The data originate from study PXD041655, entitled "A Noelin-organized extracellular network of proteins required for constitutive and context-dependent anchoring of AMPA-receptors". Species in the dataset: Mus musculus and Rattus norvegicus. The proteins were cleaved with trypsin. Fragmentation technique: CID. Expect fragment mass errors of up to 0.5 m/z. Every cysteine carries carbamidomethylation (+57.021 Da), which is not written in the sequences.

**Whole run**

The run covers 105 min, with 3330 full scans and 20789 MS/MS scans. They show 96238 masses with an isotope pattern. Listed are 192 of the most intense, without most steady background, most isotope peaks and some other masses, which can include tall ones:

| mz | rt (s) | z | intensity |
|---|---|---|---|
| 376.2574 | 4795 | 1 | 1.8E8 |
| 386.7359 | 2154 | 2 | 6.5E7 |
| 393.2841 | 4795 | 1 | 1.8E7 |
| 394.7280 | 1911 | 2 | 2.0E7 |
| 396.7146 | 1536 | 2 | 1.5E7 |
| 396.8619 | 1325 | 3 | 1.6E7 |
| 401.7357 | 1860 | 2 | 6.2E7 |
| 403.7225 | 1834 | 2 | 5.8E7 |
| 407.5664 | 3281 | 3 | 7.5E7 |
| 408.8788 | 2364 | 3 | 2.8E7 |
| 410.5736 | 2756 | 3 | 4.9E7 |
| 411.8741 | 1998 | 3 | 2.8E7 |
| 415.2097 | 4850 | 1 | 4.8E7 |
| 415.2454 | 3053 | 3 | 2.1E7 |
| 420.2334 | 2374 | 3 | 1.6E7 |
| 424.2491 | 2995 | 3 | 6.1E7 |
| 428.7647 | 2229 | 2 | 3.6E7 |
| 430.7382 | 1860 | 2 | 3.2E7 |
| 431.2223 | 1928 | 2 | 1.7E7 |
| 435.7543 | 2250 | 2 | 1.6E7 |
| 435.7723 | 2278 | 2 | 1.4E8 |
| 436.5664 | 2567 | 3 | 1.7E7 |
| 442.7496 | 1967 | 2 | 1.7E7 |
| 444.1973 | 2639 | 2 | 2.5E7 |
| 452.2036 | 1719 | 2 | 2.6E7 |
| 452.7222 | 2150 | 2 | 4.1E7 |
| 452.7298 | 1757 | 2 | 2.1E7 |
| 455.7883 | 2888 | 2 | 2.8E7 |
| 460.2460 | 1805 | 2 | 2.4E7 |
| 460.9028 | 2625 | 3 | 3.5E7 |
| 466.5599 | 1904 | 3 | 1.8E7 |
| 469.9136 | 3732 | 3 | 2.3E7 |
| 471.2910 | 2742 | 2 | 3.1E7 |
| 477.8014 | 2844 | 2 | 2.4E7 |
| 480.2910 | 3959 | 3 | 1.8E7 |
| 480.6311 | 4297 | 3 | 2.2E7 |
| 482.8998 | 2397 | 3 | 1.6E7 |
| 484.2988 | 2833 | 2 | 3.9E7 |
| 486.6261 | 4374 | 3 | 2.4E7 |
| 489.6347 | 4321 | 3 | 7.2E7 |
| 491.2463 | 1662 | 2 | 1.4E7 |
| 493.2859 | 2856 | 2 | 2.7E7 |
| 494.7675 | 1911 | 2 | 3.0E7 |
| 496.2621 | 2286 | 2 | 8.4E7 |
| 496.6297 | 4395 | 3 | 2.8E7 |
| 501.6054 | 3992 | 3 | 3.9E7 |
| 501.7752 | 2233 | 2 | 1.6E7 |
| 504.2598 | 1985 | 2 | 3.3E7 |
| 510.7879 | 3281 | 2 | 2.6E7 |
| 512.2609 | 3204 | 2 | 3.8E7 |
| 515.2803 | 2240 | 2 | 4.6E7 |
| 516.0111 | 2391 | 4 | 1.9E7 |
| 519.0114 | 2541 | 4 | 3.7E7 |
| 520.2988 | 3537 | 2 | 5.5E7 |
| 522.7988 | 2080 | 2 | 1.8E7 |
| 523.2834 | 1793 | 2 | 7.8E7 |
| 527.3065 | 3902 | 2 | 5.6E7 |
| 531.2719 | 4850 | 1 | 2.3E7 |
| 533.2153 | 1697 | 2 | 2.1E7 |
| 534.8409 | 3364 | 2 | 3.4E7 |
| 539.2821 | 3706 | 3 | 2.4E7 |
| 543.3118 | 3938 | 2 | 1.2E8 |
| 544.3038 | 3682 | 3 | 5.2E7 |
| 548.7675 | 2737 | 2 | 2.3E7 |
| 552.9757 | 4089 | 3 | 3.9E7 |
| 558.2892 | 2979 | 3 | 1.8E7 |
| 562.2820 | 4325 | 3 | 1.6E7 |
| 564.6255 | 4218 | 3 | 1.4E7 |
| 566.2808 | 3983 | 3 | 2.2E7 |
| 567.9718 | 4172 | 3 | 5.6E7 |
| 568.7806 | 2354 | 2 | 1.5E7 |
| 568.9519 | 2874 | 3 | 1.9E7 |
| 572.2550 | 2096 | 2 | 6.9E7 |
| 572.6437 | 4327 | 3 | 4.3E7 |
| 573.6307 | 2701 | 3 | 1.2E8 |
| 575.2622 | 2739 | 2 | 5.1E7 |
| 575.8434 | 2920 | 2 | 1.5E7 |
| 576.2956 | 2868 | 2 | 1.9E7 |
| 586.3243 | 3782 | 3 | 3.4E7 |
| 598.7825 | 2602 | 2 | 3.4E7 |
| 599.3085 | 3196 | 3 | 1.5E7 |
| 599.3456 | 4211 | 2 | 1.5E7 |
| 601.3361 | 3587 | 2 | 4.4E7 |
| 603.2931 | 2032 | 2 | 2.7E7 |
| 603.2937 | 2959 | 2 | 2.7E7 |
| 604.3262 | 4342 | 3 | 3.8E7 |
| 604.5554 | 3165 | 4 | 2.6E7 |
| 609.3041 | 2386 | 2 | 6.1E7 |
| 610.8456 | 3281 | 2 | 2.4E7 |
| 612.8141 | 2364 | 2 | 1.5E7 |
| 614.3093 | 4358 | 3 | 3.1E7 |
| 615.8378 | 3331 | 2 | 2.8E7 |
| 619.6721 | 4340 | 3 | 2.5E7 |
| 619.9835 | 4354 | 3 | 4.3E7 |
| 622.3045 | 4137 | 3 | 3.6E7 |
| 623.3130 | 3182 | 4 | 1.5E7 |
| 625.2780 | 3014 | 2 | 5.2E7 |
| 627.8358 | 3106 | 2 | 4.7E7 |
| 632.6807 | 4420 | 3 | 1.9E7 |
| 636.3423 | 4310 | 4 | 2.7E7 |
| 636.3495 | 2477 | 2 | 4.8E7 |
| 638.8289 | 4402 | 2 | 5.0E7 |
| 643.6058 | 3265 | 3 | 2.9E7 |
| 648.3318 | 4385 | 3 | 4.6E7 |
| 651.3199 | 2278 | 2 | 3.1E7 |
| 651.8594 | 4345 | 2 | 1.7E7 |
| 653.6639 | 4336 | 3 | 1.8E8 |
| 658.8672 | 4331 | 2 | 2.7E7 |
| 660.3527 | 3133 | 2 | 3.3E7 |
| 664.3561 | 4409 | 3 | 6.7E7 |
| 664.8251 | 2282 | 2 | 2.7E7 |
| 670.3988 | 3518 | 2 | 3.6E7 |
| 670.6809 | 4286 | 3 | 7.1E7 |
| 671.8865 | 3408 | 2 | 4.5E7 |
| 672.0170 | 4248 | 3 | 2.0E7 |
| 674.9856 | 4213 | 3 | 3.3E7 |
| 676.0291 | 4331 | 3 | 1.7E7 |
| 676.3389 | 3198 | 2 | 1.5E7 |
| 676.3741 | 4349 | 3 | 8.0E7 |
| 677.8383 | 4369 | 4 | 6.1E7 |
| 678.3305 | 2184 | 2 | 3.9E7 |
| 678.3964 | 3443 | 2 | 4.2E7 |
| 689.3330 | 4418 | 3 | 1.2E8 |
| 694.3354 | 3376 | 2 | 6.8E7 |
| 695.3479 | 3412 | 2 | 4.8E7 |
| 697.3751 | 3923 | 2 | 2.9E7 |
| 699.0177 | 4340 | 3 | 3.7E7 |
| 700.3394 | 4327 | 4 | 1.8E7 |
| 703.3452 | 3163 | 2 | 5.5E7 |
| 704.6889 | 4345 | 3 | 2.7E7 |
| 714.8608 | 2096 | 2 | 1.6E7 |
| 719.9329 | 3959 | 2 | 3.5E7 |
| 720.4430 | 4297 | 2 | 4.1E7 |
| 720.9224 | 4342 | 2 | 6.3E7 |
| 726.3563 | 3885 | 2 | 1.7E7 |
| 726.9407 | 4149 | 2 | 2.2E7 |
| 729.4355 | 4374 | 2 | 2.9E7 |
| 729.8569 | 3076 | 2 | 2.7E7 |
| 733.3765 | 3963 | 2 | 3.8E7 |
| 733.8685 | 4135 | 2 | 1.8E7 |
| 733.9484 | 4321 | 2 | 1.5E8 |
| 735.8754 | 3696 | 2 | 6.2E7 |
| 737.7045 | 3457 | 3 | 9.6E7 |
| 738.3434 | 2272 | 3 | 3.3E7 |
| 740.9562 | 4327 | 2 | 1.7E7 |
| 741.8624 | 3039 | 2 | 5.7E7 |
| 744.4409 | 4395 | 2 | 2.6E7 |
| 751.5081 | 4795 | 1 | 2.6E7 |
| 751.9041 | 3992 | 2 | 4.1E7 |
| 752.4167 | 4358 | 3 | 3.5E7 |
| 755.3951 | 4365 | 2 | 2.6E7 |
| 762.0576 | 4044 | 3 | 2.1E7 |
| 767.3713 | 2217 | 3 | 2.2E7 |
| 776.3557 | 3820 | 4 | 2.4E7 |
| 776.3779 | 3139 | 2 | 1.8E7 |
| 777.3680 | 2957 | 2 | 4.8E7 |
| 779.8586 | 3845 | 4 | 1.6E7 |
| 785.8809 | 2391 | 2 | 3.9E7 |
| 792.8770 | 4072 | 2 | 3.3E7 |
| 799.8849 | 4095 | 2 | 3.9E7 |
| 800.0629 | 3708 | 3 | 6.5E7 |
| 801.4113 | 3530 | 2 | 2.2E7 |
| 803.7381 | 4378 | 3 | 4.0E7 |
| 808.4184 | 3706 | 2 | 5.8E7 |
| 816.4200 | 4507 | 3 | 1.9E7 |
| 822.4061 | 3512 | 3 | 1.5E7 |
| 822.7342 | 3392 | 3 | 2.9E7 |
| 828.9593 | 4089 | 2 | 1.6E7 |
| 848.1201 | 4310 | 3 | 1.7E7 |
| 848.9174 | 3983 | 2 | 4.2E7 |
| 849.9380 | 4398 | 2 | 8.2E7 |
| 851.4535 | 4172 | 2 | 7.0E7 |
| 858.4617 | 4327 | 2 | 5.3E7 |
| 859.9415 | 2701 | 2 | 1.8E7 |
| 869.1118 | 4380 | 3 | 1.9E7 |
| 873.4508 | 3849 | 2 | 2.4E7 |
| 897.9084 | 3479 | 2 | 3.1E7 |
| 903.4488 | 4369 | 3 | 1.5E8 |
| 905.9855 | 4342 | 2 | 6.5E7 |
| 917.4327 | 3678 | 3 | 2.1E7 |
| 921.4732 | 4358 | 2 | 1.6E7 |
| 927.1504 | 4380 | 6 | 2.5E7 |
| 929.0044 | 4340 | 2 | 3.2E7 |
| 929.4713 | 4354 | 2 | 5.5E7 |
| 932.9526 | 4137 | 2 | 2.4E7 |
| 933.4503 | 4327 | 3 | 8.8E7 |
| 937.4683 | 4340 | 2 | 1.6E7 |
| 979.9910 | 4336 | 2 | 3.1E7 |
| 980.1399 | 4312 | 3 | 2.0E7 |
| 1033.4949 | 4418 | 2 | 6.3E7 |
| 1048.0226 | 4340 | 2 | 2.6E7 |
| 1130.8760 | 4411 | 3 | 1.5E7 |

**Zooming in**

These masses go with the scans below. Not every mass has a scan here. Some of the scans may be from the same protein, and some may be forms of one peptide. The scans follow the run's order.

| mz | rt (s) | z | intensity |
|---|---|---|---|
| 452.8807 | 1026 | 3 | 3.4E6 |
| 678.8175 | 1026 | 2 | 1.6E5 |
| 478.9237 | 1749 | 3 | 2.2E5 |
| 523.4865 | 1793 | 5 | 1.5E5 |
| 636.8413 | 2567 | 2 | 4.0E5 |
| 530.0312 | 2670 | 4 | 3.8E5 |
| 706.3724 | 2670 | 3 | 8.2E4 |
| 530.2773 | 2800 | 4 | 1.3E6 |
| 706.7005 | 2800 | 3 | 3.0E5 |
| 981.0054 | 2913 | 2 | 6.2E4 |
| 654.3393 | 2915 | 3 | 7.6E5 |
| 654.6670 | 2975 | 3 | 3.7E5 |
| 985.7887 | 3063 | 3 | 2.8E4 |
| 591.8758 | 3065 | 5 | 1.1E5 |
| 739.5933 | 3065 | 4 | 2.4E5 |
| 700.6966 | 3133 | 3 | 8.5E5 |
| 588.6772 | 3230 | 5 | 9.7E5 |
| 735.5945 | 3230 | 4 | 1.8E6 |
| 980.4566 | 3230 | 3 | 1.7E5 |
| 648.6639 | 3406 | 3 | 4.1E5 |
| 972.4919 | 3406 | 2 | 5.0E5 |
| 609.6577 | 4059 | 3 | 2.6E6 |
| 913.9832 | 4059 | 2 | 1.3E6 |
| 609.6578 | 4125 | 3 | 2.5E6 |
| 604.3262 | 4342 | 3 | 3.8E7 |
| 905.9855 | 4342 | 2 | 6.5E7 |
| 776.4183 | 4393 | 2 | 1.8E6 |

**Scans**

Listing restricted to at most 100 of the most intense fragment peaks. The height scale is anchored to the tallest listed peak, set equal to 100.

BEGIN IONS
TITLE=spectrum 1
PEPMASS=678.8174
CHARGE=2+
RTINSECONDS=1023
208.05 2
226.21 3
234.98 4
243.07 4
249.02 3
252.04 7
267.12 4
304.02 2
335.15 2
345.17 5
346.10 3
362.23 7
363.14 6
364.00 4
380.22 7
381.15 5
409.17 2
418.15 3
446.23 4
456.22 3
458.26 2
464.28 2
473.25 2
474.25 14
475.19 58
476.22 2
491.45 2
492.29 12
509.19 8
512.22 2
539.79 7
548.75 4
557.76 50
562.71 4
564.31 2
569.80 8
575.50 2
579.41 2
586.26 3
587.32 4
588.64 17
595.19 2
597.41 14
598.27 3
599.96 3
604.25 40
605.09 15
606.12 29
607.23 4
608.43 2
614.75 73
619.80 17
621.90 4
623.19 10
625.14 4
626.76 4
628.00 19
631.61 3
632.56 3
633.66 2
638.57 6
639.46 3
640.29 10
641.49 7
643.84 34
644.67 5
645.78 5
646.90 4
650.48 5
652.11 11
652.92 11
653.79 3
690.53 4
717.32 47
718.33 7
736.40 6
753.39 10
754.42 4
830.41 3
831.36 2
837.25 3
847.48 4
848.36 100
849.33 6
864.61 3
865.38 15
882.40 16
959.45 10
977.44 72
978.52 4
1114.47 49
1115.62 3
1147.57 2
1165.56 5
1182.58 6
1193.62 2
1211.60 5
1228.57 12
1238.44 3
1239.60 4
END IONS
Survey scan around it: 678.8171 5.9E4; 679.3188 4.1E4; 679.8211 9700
Proposed sequence: KNHEMLEGNER
Probability correct: 99%
Identified fragments: 243.07 [b2+]; 362.23 [b3-H2O+]; 380.22 [b3+]; 418.15 [y3+]; 458.26 [y4-NH3+]; 475.19 [y4+]; 476.22 [y4+ 13C]; 492.29 [b4-NH3+]; 509.19 [b4+]; 557.76 [y9++]; 586.26 [y5-H2O+]; 587.32 [y5-NH3+]; 604.25 [y5+]; 605.09 [y5+ 13C]; 614.75 [y10++]; 623.19 [b5-NH3+]; 640.29 [b5+]; 717.32 [y6+]; 718.33 [y6+ 13C]; 736.40 [b6-NH3+]; 753.39 [b6+]; 754.42 [b6+ 13C]; 830.41 [y7-H2O+]; 848.36 [y7+]; 849.33 [y7+ 13C]; 865.38 [b7-NH3+]; 882.40 [b7+]; 959.45 [y8-H2O+]; 977.44 [y8+]; 978.52 [y8+ 13C]; 1114.47 [y9+]; 1115.62 [y9+ 13C]; 1165.56 [b10-NH3+]; 1182.58 [b10+]; 1228.57 [y10+]

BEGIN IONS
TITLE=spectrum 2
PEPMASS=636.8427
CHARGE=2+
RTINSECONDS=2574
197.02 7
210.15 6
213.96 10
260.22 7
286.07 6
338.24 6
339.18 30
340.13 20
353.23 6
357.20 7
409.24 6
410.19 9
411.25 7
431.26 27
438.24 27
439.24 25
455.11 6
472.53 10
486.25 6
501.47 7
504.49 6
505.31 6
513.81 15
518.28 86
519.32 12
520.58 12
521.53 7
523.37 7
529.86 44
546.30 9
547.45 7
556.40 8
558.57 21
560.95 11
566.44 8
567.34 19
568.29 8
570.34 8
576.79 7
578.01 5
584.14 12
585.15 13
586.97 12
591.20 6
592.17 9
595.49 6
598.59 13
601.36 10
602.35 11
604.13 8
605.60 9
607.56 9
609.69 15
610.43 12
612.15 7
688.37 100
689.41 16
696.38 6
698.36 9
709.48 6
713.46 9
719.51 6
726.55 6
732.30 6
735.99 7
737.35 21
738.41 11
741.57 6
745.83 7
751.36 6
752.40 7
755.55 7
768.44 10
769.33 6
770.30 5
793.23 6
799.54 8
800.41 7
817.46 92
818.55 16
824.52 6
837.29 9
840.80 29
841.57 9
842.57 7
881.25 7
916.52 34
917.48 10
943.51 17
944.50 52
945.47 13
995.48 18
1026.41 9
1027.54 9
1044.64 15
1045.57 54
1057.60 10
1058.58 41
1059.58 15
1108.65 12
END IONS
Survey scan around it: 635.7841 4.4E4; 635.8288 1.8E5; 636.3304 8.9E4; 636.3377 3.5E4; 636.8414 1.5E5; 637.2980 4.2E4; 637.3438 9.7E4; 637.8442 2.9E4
Proposed sequence: QVQ[Deamidated]VEGLSGNIK
Probability correct: 75%
Runners-up: Q[Deamidated]VQVEGLSGNIK - 25%
Identified fragments, assuming the first: 210.15 [b2-H2O+]; 260.22 [y2+]; 339.18 [b3-H2O+]; 409.24 [y8++]; 431.26 [y4+]; 438.24 [b4-H2O+]; 518.28 [y5+]; 519.32 [y5+ 13C]; 523.37 [y10++]; 567.34 [b5-H2O+]; 585.15 [b5+]; 688.37 [y7+]; 689.41 [y7+ 13C]; 737.35 [b7-H2O+]; 755.55 [b7+]; 817.46 [y8+]; 818.55 [y8+ 13C]; 824.52 [b8-H2O+]; 916.52 [y9+]; 917.48 [y9+ 13C]; 995.48 [b10-H2O+]; 1027.54 [y10-H2O+]; 1045.57 [y10+]; 1108.65 [b11-H2O+]

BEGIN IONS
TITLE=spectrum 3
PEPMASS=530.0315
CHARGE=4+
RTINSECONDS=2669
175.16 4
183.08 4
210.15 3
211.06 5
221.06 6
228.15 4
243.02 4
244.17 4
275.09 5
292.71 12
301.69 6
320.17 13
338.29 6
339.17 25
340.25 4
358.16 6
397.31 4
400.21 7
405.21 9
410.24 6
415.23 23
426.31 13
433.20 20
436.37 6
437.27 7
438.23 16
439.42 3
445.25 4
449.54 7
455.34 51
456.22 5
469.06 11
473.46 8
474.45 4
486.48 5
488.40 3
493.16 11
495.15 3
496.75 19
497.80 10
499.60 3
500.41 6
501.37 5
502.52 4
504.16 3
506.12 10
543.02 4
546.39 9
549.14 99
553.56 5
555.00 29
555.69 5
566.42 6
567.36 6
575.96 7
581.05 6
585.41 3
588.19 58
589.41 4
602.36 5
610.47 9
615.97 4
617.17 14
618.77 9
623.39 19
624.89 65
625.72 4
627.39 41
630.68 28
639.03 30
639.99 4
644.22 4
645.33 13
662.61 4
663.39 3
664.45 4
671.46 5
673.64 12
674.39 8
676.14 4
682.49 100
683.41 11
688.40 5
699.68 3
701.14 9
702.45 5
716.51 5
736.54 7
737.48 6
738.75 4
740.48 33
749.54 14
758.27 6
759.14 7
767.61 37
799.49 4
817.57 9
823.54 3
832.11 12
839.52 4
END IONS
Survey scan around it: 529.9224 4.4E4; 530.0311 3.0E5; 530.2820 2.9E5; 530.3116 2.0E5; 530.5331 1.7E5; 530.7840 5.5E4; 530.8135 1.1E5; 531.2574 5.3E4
Proposed sequence: QVQVEGLSGNIKFDQNGKR
Probability correct: 99%
Identified fragments: 175.16 [y1+]; 228.15 [b2+]; 339.17 [b3-NH3+]; 438.23 [b4-NH3+]; 439.42 [b4-NH3+ 13C]; 455.34 [b4+]; 493.16 [y13+++]; 496.75 [y8++]; 588.19 [y16+++]; 602.36 [y5+]; 610.47 [y10++]; 623.39 [b6-H2O+]; 627.39 [b12++]; 639.03 [y11++]; 682.49 [y12++]; 701.14 [b13++]; 749.54 [b14-H2O++]; 767.61 [y14++]; 832.11 [y15++]

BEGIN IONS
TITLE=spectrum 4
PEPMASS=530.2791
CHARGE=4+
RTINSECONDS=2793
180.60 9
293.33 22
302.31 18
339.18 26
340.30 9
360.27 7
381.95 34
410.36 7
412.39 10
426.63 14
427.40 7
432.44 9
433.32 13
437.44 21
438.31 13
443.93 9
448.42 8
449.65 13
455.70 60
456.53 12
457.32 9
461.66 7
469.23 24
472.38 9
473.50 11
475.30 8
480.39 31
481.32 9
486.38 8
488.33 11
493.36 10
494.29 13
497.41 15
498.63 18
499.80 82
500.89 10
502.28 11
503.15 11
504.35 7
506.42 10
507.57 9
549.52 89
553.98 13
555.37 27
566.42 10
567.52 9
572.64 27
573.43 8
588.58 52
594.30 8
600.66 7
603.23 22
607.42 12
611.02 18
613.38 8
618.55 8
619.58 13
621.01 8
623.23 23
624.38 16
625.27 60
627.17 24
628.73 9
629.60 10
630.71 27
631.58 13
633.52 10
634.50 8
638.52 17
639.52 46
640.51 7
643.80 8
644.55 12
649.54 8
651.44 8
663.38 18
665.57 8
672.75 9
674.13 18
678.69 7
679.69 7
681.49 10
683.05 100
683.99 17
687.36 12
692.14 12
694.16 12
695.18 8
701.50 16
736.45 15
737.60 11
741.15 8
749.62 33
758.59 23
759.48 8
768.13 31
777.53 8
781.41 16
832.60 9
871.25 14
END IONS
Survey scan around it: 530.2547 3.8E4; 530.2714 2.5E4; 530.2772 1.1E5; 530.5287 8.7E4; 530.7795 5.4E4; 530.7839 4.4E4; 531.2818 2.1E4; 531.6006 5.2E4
Against scan 3, this peptide measures about 0.99 Da heavier. Recurring here: scan 3's y11++, y15++ and y16+++.
Proposed sequence: QVQVEGLSGNIKFDQN[Deamidated]GKR
Probability correct: 95%
Identified fragments: 360.27 [y3+]; 455.70 [y12+++]; 475.30 [y4+]; 553.98 [y9++]; 588.58 [y16+++]; 603.23 [y5+]; 611.02 [y10++]; 613.38 [a6+]; 639.52 [y11++]; 683.05 [y12++]; 749.62 [b14-H2O++]; 758.59 [b14++]; 768.13 [y14++]; 832.60 [y15++]

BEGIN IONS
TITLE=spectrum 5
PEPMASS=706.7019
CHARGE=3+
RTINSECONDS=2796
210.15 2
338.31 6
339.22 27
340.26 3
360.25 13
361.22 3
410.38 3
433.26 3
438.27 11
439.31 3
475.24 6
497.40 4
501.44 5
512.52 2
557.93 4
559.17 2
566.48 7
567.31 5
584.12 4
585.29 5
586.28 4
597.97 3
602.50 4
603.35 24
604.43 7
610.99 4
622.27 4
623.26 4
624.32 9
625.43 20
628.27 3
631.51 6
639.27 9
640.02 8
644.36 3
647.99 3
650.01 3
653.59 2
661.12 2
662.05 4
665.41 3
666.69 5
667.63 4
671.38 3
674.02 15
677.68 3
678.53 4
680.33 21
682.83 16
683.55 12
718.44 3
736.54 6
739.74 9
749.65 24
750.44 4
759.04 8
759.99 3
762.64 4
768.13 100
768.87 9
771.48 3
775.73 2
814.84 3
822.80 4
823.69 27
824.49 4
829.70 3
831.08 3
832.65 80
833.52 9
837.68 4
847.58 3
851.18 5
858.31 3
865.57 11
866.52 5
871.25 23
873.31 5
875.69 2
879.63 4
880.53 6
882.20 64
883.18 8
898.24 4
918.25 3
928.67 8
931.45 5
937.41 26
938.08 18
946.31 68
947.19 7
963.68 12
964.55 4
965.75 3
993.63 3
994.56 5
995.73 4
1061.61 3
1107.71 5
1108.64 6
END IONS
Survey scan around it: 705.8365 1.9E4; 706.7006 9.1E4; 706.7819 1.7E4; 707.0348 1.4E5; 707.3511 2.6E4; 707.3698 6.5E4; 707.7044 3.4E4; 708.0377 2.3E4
Same neutral mass as scan 4, at another charge and at about the same time. Shared peaks include that scan's y3+, y4+, y5+, y11++, y12++, y14++ and y15++.
Proposed sequence: QVQVEGLSGNIKFDQN[Deamidated]GKR
Probability correct: 95%
Identified fragments: 339.22 [b3-NH3+]; 360.25 [y3+]; 361.22 [y3+ 13C]; 438.27 [b4-NH3+]; 439.31 [b4-NH3+ 13C]; 475.24 [y4+]; 603.35 [y5+]; 604.43 [y5+ 13C]; 624.32 [b6-NH3+]; 639.27 [y11++]; 674.02 [y12-H2O++]; 682.83 [y12++]; 718.44 [y6+]; 739.74 [y13++]; 749.65 [b14-H2O++]; 768.13 [y14++]; 832.65 [y15++]; 865.57 [y7+]; 866.52 [y7+ 13C]; 871.25 [b16-H2O++]; 882.20 [y16++]; 946.31 [y17++]; 963.68 [b18-H2O++]; 993.63 [y8+]

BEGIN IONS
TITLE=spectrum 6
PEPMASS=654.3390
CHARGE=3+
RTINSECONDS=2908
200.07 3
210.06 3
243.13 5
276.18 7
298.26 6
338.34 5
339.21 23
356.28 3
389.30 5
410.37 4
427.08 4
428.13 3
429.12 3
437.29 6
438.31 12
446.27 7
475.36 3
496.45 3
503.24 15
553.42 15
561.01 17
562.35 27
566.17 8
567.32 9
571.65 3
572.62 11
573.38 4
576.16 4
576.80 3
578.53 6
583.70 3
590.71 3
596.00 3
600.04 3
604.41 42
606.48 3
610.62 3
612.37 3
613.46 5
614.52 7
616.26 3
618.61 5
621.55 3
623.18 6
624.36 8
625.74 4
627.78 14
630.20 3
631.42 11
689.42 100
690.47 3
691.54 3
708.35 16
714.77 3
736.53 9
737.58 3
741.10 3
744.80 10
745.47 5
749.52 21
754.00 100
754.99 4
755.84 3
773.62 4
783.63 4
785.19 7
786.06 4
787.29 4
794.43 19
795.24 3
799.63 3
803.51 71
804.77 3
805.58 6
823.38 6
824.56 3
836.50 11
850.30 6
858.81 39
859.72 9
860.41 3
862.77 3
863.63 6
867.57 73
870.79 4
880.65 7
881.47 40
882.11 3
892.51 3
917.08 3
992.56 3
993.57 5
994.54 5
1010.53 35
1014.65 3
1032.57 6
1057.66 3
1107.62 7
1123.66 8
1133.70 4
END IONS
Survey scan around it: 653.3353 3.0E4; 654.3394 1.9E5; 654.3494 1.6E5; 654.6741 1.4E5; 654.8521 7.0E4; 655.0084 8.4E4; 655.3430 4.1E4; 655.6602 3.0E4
Compared with scan 3, the neutral mass is about 156.10 Da lighter. Shared peaks include that scan's b12++. Shifted by that mass, divided by the ion's charge: scan 3's y5+ to 446.27 (y4+ here), y12++ to 604.41 (y11++ here), y14++ to 689.42 (y13++ here), y15++ to 754.00 (y14++ here).
Proposed sequence: QVQVEGLSGNIKFDQNGK
Probability correct: 99%
Identified fragments: 200.07 [a2+]; 339.21 [b3-NH3+]; 446.27 [y4+]; 503.24 [y14+++]; 561.01 [y10++ or y5+]; 567.32 [b5-NH3+]; 604.41 [y11++]; 627.78 [b12++]; 689.42 [y13++]; 708.35 [y6+]; 744.80 [y14-H2O++]; 749.52 [b14-H2O++]; 754.00 [y14++]; 794.43 [y15-H2O++]; 803.51 [y15++]; 836.50 [y7+]; 867.57 [y16++]

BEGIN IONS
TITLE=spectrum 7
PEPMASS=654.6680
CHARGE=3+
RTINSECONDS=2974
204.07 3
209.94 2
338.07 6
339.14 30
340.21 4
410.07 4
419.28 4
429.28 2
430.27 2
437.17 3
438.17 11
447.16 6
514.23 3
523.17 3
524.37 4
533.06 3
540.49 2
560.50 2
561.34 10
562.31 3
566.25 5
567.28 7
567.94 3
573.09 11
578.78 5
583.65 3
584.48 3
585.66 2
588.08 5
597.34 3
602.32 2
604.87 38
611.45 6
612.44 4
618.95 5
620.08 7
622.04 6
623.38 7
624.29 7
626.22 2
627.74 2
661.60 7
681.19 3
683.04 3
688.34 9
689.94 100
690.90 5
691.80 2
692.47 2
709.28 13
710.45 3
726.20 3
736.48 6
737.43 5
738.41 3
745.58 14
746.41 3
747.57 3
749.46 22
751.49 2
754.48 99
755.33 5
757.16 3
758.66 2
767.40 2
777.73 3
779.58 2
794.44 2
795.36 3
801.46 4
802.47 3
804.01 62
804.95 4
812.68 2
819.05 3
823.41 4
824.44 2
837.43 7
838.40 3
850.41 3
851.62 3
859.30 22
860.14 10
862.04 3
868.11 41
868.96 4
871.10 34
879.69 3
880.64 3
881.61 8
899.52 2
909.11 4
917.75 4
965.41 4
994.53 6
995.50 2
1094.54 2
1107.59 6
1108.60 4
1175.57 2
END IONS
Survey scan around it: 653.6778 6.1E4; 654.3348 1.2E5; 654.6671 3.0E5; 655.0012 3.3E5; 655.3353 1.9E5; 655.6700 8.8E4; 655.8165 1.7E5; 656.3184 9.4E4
Relative to scan 5, the neutral mass is about 156.10 Da lighter. Moved by the same mass, divided by the ion's charge: that scan's y3+ to 204.07 (y2+ here), y5+ to 447.16 (y4+ here), y7+ to 709.28 (y6+ here), y8+ to 837.43 (y7+ here), y11++ to 561.34 (y10++ here).
Proposed sequence: QVQVEGLSGNIKFDQN[Deamidated]GK
Probability correct: 95%
Identified fragments: 204.07 [y2+]; 339.14 [b3-NH3+]; 438.17 [b4-NH3+]; 447.16 [y4+]; 561.34 [y10++]; 573.09 [y16-H2O+++]; 604.87 [y11++]; 689.94 [y13++]; 709.28 [y6+]; 710.45 [y6+ 13C]; 745.58 [y14-H2O++]; 749.46 [b14-H2O++]; 754.48 [b7+ or y14++]; 804.01 [y15++]; 837.43 [y7+]; 838.40 [y7+ 13C]; 859.30 [y16-H2O++ or y16-NH3++]; 868.11 [y16++]; 871.10 [b16-H2O++]

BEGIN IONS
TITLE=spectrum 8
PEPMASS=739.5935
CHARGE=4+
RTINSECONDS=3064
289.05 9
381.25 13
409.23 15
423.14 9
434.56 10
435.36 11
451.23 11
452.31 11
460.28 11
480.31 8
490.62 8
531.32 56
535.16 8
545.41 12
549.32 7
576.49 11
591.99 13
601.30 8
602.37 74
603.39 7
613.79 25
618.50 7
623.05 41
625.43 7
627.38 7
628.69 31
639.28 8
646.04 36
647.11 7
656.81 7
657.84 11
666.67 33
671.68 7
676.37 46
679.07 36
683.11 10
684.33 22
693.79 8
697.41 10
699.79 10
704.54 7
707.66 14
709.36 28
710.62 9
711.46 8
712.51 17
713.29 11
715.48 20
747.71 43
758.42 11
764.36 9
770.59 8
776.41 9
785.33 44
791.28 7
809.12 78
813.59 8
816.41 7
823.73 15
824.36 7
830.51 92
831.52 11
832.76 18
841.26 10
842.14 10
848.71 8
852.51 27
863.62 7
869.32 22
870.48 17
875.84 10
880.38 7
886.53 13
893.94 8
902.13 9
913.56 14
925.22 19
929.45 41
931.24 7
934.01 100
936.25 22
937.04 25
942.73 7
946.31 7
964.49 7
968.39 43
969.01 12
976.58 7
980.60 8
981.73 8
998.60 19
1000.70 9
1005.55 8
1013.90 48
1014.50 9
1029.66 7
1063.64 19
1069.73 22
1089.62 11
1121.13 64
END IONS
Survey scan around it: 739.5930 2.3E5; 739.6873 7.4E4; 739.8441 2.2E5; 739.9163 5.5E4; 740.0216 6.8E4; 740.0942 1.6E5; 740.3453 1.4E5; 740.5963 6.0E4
Proposed sequence: KNHEM[Oxidation]LEGNERYEGYCVDLAAEIAK
Probability correct: 98%
Identified fragments: 460.28 [y4+]; 531.32 [y5+]; 545.41 [y10++]; 602.37 [y6+]; 603.39 [y6+ 13C]; 623.05 [b15+++]; 639.28 [b5-NH3+]; 676.37 [b16+++]; 697.41 [y7-H2O+]; 715.48 [y7+]; 747.71 [b18+++]; 785.33 [b19+++]; 809.12 [b20+++]; 830.51 [y8+]; 831.52 [y8+ 13C]; 852.51 [b14++]; 880.38 [b7-H2O+]; 929.45 [y9+]; 934.01 [b15++]; 1013.90 [b16++]; 1029.66 [y18++]; 1063.64 [b17++]; 1089.62 [y10+]; 1121.13 [b18++]

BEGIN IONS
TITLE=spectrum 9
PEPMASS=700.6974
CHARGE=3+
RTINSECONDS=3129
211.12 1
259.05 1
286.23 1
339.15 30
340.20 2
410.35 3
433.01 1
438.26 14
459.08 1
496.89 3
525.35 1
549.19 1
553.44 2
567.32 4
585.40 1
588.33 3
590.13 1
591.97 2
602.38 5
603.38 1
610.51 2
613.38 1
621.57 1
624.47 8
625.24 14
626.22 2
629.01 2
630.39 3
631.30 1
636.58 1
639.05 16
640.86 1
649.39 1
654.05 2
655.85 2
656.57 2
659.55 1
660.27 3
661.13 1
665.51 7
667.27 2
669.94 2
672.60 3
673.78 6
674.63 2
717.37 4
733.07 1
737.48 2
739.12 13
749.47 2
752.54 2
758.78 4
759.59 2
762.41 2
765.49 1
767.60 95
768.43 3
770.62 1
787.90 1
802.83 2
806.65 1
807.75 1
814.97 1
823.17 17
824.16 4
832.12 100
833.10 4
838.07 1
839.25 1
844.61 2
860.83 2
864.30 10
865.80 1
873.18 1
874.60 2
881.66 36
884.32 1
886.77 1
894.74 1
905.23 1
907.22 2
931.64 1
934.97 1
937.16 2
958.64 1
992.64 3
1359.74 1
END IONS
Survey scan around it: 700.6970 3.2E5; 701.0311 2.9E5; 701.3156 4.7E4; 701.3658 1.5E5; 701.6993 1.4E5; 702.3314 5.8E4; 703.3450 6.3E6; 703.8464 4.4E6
Relative to scan 3, the neutral mass is about 17.03 Da lighter. Recurring here: that scan's y5+, y8++, y11++, y14++, y15++ and y16+++. Shifted by that mass: that scan's b4+ to 438.26.
Proposed sequence: [Gln->pyro-Glu]-QVQVEGLSGNIKFDQNGKR
Probability correct: 99%
Identified fragments: 339.15 [b3+]; 410.35 [a4+]; 438.26 [b4+]; 496.89 [y8++]; 553.44 [y9++]; 567.32 [b5+]; 588.33 [y16+++]; 602.38 [y5+]; 603.38 [y5+ 13C]; 624.47 [b6+]; 639.05 [y11++]; 717.37 [y6+]; 739.12 [y13++]; 767.60 [y14++]; 823.17 [y15-H2O++]; 832.12 [y15++]; 864.30 [y7+]; 881.66 [y16++]; 992.64 [y8+]

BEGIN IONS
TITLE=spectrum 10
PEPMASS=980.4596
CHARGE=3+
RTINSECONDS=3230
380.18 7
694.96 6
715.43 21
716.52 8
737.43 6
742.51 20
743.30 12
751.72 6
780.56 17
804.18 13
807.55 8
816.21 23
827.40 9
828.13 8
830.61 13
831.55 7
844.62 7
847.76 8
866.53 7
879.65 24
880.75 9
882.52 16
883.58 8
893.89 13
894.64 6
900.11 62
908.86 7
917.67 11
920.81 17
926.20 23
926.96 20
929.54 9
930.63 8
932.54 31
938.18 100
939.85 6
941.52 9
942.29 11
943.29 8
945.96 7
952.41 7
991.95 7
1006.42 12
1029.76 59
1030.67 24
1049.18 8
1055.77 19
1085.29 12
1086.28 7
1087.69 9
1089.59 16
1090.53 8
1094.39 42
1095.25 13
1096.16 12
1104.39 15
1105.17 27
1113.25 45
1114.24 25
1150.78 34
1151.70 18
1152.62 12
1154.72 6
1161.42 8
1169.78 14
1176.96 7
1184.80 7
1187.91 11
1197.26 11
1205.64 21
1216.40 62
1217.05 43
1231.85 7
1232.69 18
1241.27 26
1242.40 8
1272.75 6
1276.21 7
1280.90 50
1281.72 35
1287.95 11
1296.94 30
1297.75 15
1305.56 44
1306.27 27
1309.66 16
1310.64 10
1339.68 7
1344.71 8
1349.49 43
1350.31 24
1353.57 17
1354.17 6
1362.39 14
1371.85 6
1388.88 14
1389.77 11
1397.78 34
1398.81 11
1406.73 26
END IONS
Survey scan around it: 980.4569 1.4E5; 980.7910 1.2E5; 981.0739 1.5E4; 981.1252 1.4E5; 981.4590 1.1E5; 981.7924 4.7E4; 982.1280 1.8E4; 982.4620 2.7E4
Compared with scan 8, the neutral mass is about 15.99 Da lighter. The peaks in common include that scan's y7+, y8+, y9+, y10+ and y18++. Moved by the same mass, divided by the ion's charge: that scan's b14++ to 844.62, b15++ to 926.20, b17++ to 1055.77, b18++ to 1113.25.
Proposed sequence: KNHEMLEGNERYEGYCVDLAAEIAK
Probability correct: 99%
Identified fragments: 380.18 [b3+]; 715.43 [y7+]; 716.52 [y7+ 13C]; 742.51 [b12-H2O++ or b18+++]; 816.21 [b13++]; 830.61 [y8+]; 831.55 [y8+ 13C]; 844.62 [b14++]; 879.65 [y15++]; 882.52 [b7+]; 883.58 [b7+ 13C]; 900.11 [y23+++]; 926.20 [b15++]; 929.54 [y9+]; 938.18 [y24+++]; 991.95 [y17-H2O++]; 1006.42 [b16++]; 1029.76 [y18++]; 1055.77 [b17++]; 1089.59 [y10+]; 1090.53 [y10+ 13C]; 1094.39 [y19++]; 1113.25 [b18++]; 1150.78 [y20++]; 1169.78 [b19++]; 1216.40 [y21++]; 1280.90 [y22++]; 1305.56 [b22++]; 1309.66 [y12+]; 1310.64 [y12+ 13C]; 1349.49 [y23++]

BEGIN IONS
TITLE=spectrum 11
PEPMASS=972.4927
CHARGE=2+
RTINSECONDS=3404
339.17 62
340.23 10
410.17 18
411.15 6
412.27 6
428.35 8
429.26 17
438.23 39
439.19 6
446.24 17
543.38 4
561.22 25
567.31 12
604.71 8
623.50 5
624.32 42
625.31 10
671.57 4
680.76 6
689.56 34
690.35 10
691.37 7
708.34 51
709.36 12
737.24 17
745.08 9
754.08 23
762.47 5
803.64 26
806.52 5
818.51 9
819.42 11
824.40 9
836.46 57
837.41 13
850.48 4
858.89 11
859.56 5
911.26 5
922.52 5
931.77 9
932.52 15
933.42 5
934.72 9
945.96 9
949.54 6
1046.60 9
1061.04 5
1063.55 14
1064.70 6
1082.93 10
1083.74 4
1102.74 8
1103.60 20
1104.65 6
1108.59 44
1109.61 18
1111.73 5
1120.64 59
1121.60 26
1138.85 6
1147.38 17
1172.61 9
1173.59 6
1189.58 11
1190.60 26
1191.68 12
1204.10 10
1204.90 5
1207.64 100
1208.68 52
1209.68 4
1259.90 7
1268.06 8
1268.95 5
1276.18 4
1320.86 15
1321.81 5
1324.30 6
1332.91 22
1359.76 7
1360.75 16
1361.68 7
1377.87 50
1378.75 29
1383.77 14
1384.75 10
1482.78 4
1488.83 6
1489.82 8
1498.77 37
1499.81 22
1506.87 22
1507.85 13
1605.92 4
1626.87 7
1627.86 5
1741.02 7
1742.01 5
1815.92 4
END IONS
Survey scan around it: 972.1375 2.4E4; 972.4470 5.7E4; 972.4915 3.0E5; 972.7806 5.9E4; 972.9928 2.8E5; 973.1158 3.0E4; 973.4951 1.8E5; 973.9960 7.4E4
Relative to scan 6, the neutral mass is about 17.02 Da lighter. Shared peaks include that scan's y4+, y6+, y7+, y13++, y14++ and y15++.
Proposed sequence: [Gln->pyro-Glu]-QVQVEGLSGNIKFDQNGK
Probability correct: 99%
Identified fragments: 339.17 [b3+]; 410.17 [a4+]; 428.35 [y4-H2O+]; 429.26 [y4-NH3+]; 438.23 [b4+]; 439.19 [b4+ 13C]; 446.24 [y4+]; 543.38 [y5-H2O+]; 561.22 [y5+]; 567.31 [b5+]; 624.32 [b6+]; 625.31 [b6+ 13C]; 689.56 [y13++]; 708.34 [y6+]; 709.36 [y6+ 13C]; 745.08 [y14-H2O++]; 754.08 [y14++]; 803.64 [y15++]; 806.52 [b8-H2O+]; 818.51 [y7-H2O+]; 819.42 [y7-NH3+]; 824.40 [b8+]; 836.46 [y7+]; 837.41 [y7+ 13C]; 932.52 [y8-NH3+]; 933.42 [y8-NH3+ 13C]; 949.54 [y8+]; 1046.60 [y9-NH3+]; 1063.55 [y9+]; 1064.70 [y9+ 13C]; 1103.60 [y10-NH3+]; 1104.65 [y10-NH3+ 13C]; 1108.59 [b11+]; 1109.61 [b11+ 13C]; 1120.64 [y10+]; 1121.60 [y10+ 13C]; 1189.58 [y11-H2O+]; 1190.60 [y11-NH3+]; 1191.68 [y11-NH3+ 13C]; 1207.64 [y11+]; 1208.68 [y11+ 13C]; 1359.76 [y13-H2O+]; 1360.75 [y13-NH3+]; 1361.68 [y13-NH3+ 13C]; 1377.87 [y13+]; 1378.75 [y13+ 13C]; 1383.77 [b13+]; 1384.75 [b13+ 13C]; 1488.83 [y14-H2O+]; 1489.82 [y14-NH3+]; 1498.77 [b14+]; 1499.81 [b14+ 13C]; 1506.87 [y14+]; 1507.85 [y14+ 13C]; 1605.92 [y15+]; 1626.87 [b15+]; 1627.86 [b15+ 13C]; 1741.02 [b16+]; 1742.01 [b16+ 13C]; 1815.92 [y17-NH3+]

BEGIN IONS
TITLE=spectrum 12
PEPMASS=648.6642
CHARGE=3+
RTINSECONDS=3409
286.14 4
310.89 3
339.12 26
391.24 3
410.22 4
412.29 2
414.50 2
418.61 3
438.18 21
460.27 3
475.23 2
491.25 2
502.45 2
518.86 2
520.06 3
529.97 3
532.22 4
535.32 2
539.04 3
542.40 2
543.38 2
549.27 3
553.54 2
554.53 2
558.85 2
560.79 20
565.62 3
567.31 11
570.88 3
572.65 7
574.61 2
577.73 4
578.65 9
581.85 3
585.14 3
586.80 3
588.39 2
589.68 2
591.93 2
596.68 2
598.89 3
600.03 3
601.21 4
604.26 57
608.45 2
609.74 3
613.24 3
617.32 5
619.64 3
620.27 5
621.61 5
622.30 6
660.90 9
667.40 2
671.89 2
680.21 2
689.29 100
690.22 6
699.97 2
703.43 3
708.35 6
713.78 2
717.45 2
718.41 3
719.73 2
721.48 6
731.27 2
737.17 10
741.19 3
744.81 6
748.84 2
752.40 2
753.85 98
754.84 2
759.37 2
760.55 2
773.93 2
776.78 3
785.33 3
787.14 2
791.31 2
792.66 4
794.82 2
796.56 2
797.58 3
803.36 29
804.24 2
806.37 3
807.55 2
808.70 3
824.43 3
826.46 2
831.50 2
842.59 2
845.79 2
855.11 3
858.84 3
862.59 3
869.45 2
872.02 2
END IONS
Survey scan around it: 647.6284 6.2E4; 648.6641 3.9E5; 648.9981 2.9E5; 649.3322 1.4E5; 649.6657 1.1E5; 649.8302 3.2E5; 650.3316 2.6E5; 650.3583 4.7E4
Same neutral mass as scan 11, at another charge and at about the same time. The peaks in common include that scan's b3+, b4+, b5+, b8+, y6+, y13++, y14++ and y15++.
Proposed sequence: [Gln->pyro-Glu]-QVQVEGLSGNIKFDQNGK
Probability correct: 99%
Identified fragments: 339.12 [b3+]; 438.18 [b4+]; 560.79 [y10++]; 567.31 [b5+]; 578.65 [y16+++]; 604.26 [y11++]; 660.90 [y12++]; 689.29 [y13++]; 708.35 [y6+]; 737.17 [b7+]; 753.85 [y14++]; 803.36 [y15++]; 824.43 [b8+]

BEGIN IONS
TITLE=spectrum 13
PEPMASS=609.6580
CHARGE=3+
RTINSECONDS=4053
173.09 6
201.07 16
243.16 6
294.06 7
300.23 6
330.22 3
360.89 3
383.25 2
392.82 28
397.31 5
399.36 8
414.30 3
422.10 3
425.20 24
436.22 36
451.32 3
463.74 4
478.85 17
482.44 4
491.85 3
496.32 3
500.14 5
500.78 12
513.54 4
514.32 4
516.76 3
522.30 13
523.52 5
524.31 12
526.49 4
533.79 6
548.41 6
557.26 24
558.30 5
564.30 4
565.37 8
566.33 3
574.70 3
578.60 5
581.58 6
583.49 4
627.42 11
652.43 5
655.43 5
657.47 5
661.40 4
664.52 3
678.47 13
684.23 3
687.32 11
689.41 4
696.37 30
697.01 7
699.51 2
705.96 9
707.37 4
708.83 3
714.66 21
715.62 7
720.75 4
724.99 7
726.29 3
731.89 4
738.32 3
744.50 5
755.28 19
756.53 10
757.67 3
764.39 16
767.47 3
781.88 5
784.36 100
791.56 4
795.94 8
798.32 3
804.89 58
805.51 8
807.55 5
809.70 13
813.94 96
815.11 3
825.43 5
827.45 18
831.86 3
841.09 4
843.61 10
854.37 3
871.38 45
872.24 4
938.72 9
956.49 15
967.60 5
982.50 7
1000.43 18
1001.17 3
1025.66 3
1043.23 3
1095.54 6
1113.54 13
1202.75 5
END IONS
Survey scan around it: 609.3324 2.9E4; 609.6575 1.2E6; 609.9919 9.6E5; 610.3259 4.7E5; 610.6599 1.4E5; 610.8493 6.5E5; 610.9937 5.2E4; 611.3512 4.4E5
Proposed sequence: TVVVTTILESPYVMM[Oxidation]K
Probability correct: 90%
Runners-up: TVVVTTILESPYVM[Oxidation]MK - 10%
Identified fragments, assuming the first: 173.09 [a2+]; 201.07 [b2+]; 294.06 [y2+]; 300.23 [b3+]; 392.82 [y6++]; 399.36 [b4+]; 414.30 [b8++]; 425.20 [y3+]; 436.22 [y7++]; 478.85 [b9++]; 500.78 [y8++]; 522.30 [b10++]; 524.31 [y4+]; 557.26 [y9++]; 664.52 [y11++]; 687.32 [y5+]; 696.37 [b7-H2O+]; 705.96 [y12-H2O++]; 764.39 [y13++]; 784.36 [y6+]; 804.89 [y14-H2O++]; 813.94 [y14++]; 827.45 [b8+]; 871.38 [y7+]; 872.24 [y7+ 13C]; 956.49 [b9+]; 1000.43 [y8+]; 1113.54 [y9+]

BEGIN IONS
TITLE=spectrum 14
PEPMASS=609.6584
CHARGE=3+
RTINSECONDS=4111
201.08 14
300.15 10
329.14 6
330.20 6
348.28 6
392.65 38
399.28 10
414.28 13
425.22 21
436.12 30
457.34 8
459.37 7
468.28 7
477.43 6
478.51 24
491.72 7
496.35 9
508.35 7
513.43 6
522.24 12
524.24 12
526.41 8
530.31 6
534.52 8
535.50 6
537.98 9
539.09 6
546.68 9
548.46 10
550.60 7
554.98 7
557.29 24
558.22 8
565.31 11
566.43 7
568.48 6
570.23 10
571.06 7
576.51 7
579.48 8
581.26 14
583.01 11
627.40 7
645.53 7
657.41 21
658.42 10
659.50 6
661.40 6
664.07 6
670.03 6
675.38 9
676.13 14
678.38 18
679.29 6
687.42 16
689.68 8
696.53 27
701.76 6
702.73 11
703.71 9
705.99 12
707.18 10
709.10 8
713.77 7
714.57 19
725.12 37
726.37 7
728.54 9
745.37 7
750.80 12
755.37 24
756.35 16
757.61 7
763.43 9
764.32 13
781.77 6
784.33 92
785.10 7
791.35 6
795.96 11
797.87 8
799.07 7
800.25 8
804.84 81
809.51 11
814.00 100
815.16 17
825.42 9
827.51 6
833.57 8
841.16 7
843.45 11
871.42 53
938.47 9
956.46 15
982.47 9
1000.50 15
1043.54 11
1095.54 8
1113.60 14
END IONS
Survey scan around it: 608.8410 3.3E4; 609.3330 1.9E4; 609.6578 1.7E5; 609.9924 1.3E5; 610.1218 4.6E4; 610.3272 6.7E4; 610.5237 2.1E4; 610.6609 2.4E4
Same precursor as scan 13. The peaks in common include scan 13's y6+, y6++, y7+, y8+, y9+, y9++, y13++ and y14++.
Proposed sequence: TVVVTTILESPYVMM[Oxidation]K
Probability correct: 55%
Runners-up: TVVVTTILESPYVM[Oxidation]MK - 45%
Identified fragments, assuming the first: 201.08 [b2+]; 300.15 [b3+]; 392.65 [y6++]; 399.28 [b4+]; 414.28 [b8++]; 425.22 [y3+]; 522.24 [b10++]; 524.24 [y4+]; 557.29 [y9++]; 687.42 [y5+]; 696.53 [b7-H2O+]; 714.57 [b7+]; 764.32 [y13++]; 784.33 [y6+]; 814.00 [y14++]; 827.51 [b8+]; 841.16 [b15++]; 871.42 [y7+]; 956.46 [b9+]; 1000.50 [y8+]; 1043.54 [b10+]; 1113.60 [y9+]

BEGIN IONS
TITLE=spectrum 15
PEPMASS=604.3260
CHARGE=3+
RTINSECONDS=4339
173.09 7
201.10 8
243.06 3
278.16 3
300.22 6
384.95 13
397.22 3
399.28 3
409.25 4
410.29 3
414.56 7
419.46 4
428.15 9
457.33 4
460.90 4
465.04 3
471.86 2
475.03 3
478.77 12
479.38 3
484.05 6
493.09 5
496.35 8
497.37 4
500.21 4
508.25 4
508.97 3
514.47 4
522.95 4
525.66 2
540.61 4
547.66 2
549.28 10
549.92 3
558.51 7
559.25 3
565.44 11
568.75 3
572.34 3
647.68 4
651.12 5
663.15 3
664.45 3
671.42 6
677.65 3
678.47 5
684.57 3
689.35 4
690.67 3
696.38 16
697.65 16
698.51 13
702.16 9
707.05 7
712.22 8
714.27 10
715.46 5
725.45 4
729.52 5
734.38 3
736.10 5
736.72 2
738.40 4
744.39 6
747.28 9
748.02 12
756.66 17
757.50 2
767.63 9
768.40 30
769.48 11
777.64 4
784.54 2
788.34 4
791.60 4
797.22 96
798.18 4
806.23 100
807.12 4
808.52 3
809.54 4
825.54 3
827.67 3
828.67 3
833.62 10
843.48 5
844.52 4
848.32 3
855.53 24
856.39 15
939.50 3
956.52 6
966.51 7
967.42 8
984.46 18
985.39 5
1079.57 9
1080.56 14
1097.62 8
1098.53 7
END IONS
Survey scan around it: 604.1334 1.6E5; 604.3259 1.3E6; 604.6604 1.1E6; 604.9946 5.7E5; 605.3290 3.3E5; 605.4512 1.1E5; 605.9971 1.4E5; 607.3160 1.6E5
Compared with scan 13, the neutral mass is about 16.00 Da lighter. Shared peaks include scan 13's b2+, b3+, b4+, b8+, b9+ and b9++. Shifted by that mass: that scan's y2+ to 278.16, y3+ to 409.25, y4+ to 508.25, y5+ to 671.42, y6+ to 768.40.
Proposed sequence: TVVVTTILESPYVMMK
Probability correct: 99%
Identified fragments: 173.09 [a2+]; 201.10 [b2+]; 278.16 [y2+]; 300.22 [b3+]; 384.95 [y6++]; 399.28 [b4+]; 409.25 [y3+]; 428.15 [y7++]; 478.77 [b9++]; 500.21 [b5+]; 508.25 [y4+]; 549.28 [y9++]; 671.42 [y5+]; 696.38 [b7-H2O+]; 702.16 [b13++]; 714.27 [b7+]; 715.46 [b7+ 13C]; 756.66 [y13++]; 767.63 [b14++]; 768.40 [y6+]; 769.48 [y6+ 13C]; 797.22 [y14-H2O++]; 806.23 [y14++]; 827.67 [b8+]; 855.53 [y7+ or y15++]; 956.52 [b9+]; 984.46 [y8+]; 985.39 [y8+ 13C]; 1079.57 [y9-H2O+]; 1080.56 [y9-NH3+]; 1097.62 [y9+]

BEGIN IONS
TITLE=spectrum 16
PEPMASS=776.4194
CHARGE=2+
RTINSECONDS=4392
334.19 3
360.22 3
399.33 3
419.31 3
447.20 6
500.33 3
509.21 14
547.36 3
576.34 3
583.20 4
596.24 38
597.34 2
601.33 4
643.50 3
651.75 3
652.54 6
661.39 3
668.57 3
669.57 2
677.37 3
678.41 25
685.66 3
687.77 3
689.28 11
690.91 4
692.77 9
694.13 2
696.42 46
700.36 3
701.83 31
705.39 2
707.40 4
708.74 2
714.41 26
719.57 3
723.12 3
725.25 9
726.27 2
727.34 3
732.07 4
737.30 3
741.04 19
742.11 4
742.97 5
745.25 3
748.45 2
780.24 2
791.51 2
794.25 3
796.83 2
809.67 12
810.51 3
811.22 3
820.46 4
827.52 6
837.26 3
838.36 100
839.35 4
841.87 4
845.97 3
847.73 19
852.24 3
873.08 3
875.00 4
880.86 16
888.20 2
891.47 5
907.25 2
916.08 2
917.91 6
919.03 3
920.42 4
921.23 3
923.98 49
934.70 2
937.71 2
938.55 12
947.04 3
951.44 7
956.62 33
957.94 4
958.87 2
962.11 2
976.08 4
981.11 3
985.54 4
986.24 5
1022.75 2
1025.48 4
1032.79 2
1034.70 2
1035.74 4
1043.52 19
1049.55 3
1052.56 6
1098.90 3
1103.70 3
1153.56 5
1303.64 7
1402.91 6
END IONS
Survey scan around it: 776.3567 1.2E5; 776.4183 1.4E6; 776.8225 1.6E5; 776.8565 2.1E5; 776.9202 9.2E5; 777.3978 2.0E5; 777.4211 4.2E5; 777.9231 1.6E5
Against scan 15, this peptide measures about 259.13 Da lighter. Recurring here: that scan's b4+, b5+, b7+, b8+ and b9+. Shifted by that mass: scan 15's y6+ to 509.21 (y4+ here), y8+ to 725.25 (y6+ here), y9+ to 838.36 (y7+ here).
Proposed sequence: TVVVTTILESPYVM
Probability correct: 99%
Identified fragments: 399.33 [b4+]; 500.33 [b5+]; 509.21 [y4+]; 596.24 [y5+]; 597.34 [y5+ 13C]; 601.33 [b6+]; 696.42 [b7-H2O+]; 714.41 [b7+]; 725.25 [y6+]; 726.27 [y6+ 13C]; 820.46 [y7-H2O+]; 827.52 [b8+]; 838.36 [y7+]; 839.35 [y7+ 13C]; 938.55 [b9-H2O+]; 951.44 [y8+]; 956.62 [b9+]; 1025.48 [b10-H2O+]; 1043.52 [b10+]; 1052.56 [y9+]; 1153.56 [y10+]; 1303.64 [b12+]

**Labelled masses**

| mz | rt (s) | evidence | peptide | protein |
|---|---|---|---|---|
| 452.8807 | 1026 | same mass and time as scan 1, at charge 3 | KNHEMLEGNER | Gria2 |
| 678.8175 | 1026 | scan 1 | KNHEMLEGNER | Gria2 |
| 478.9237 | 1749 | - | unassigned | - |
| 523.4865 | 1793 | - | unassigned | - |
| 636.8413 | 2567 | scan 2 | QVQ[Deamidated]VEGLSGNIK (site uncertain) | Gria2 |
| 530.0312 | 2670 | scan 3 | QVQVEGLSGNIKFDQNGKR | Gria2 |
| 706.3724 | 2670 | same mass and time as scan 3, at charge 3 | QVQVEGLSGNIKFDQNGKR | Gria2 |
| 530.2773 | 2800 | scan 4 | QVQVEGLSGNIKFDQN[Deamidated]GKR | Gria2 |
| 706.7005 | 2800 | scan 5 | QVQVEGLSGNIKFDQN[Deamidated]GKR | Gria2 |
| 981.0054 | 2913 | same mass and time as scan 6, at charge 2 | QVQVEGLSGNIKFDQNGK | Gria2 |
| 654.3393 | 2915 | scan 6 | QVQVEGLSGNIKFDQNGK | Gria2 |
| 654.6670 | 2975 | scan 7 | QVQVEGLSGNIKFDQN[Deamidated]GK | Gria2 |
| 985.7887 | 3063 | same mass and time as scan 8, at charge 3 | KNHEM[Oxidation]LEGNERYEGYCVDLAAEIAK | Gria2 |
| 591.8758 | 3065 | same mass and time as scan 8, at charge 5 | KNHEM[Oxidation]LEGNERYEGYCVDLAAEIAK | Gria2 |
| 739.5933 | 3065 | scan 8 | KNHEM[Oxidation]LEGNERYEGYCVDLAAEIAK | Gria2 |
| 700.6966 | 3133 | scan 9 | [Gln->pyro-Glu]-QVQVEGLSGNIKFDQNGKR | Gria2 |
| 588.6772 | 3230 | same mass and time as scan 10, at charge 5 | KNHEMLEGNERYEGYCVDLAAEIAK | Gria2 |
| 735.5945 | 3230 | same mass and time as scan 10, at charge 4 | KNHEMLEGNERYEGYCVDLAAEIAK | Gria2 |
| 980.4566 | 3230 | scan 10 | KNHEMLEGNERYEGYCVDLAAEIAK | Gria2 |
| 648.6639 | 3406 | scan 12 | [Gln->pyro-Glu]-QVQVEGLSGNIKFDQNGK | Gria2 |
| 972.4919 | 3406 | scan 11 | [Gln->pyro-Glu]-QVQVEGLSGNIKFDQNGK | Gria2 |
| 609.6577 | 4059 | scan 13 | TVVVTTILESPYVMM[Oxidation]K (site uncertain) | Gria2 |
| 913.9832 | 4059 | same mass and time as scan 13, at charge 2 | TVVVTTILESPYVMM[Oxidation]K (site uncertain) | Gria2 |
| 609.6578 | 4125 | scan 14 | TVVVTTILESPYVMM[Oxidation]K (site uncertain) | Gria2 |
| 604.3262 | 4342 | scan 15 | TVVVTTILESPYVMMK | Gria2 |
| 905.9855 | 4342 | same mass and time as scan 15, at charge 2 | TVVVTTILESPYVMMK | Gria2 |
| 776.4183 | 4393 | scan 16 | TVVVTTILESPYVM | Gria2 |

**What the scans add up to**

- Scans 1, 2, 3, 4, 5, 6, 7, 8, 9, 10, 11, 12, 13, 14, 15 and 16: 7 peptides of Glutamate receptor 2 (Gria2, P23819). These scans cover residues 350-368 and 415-455 of its 883 residues.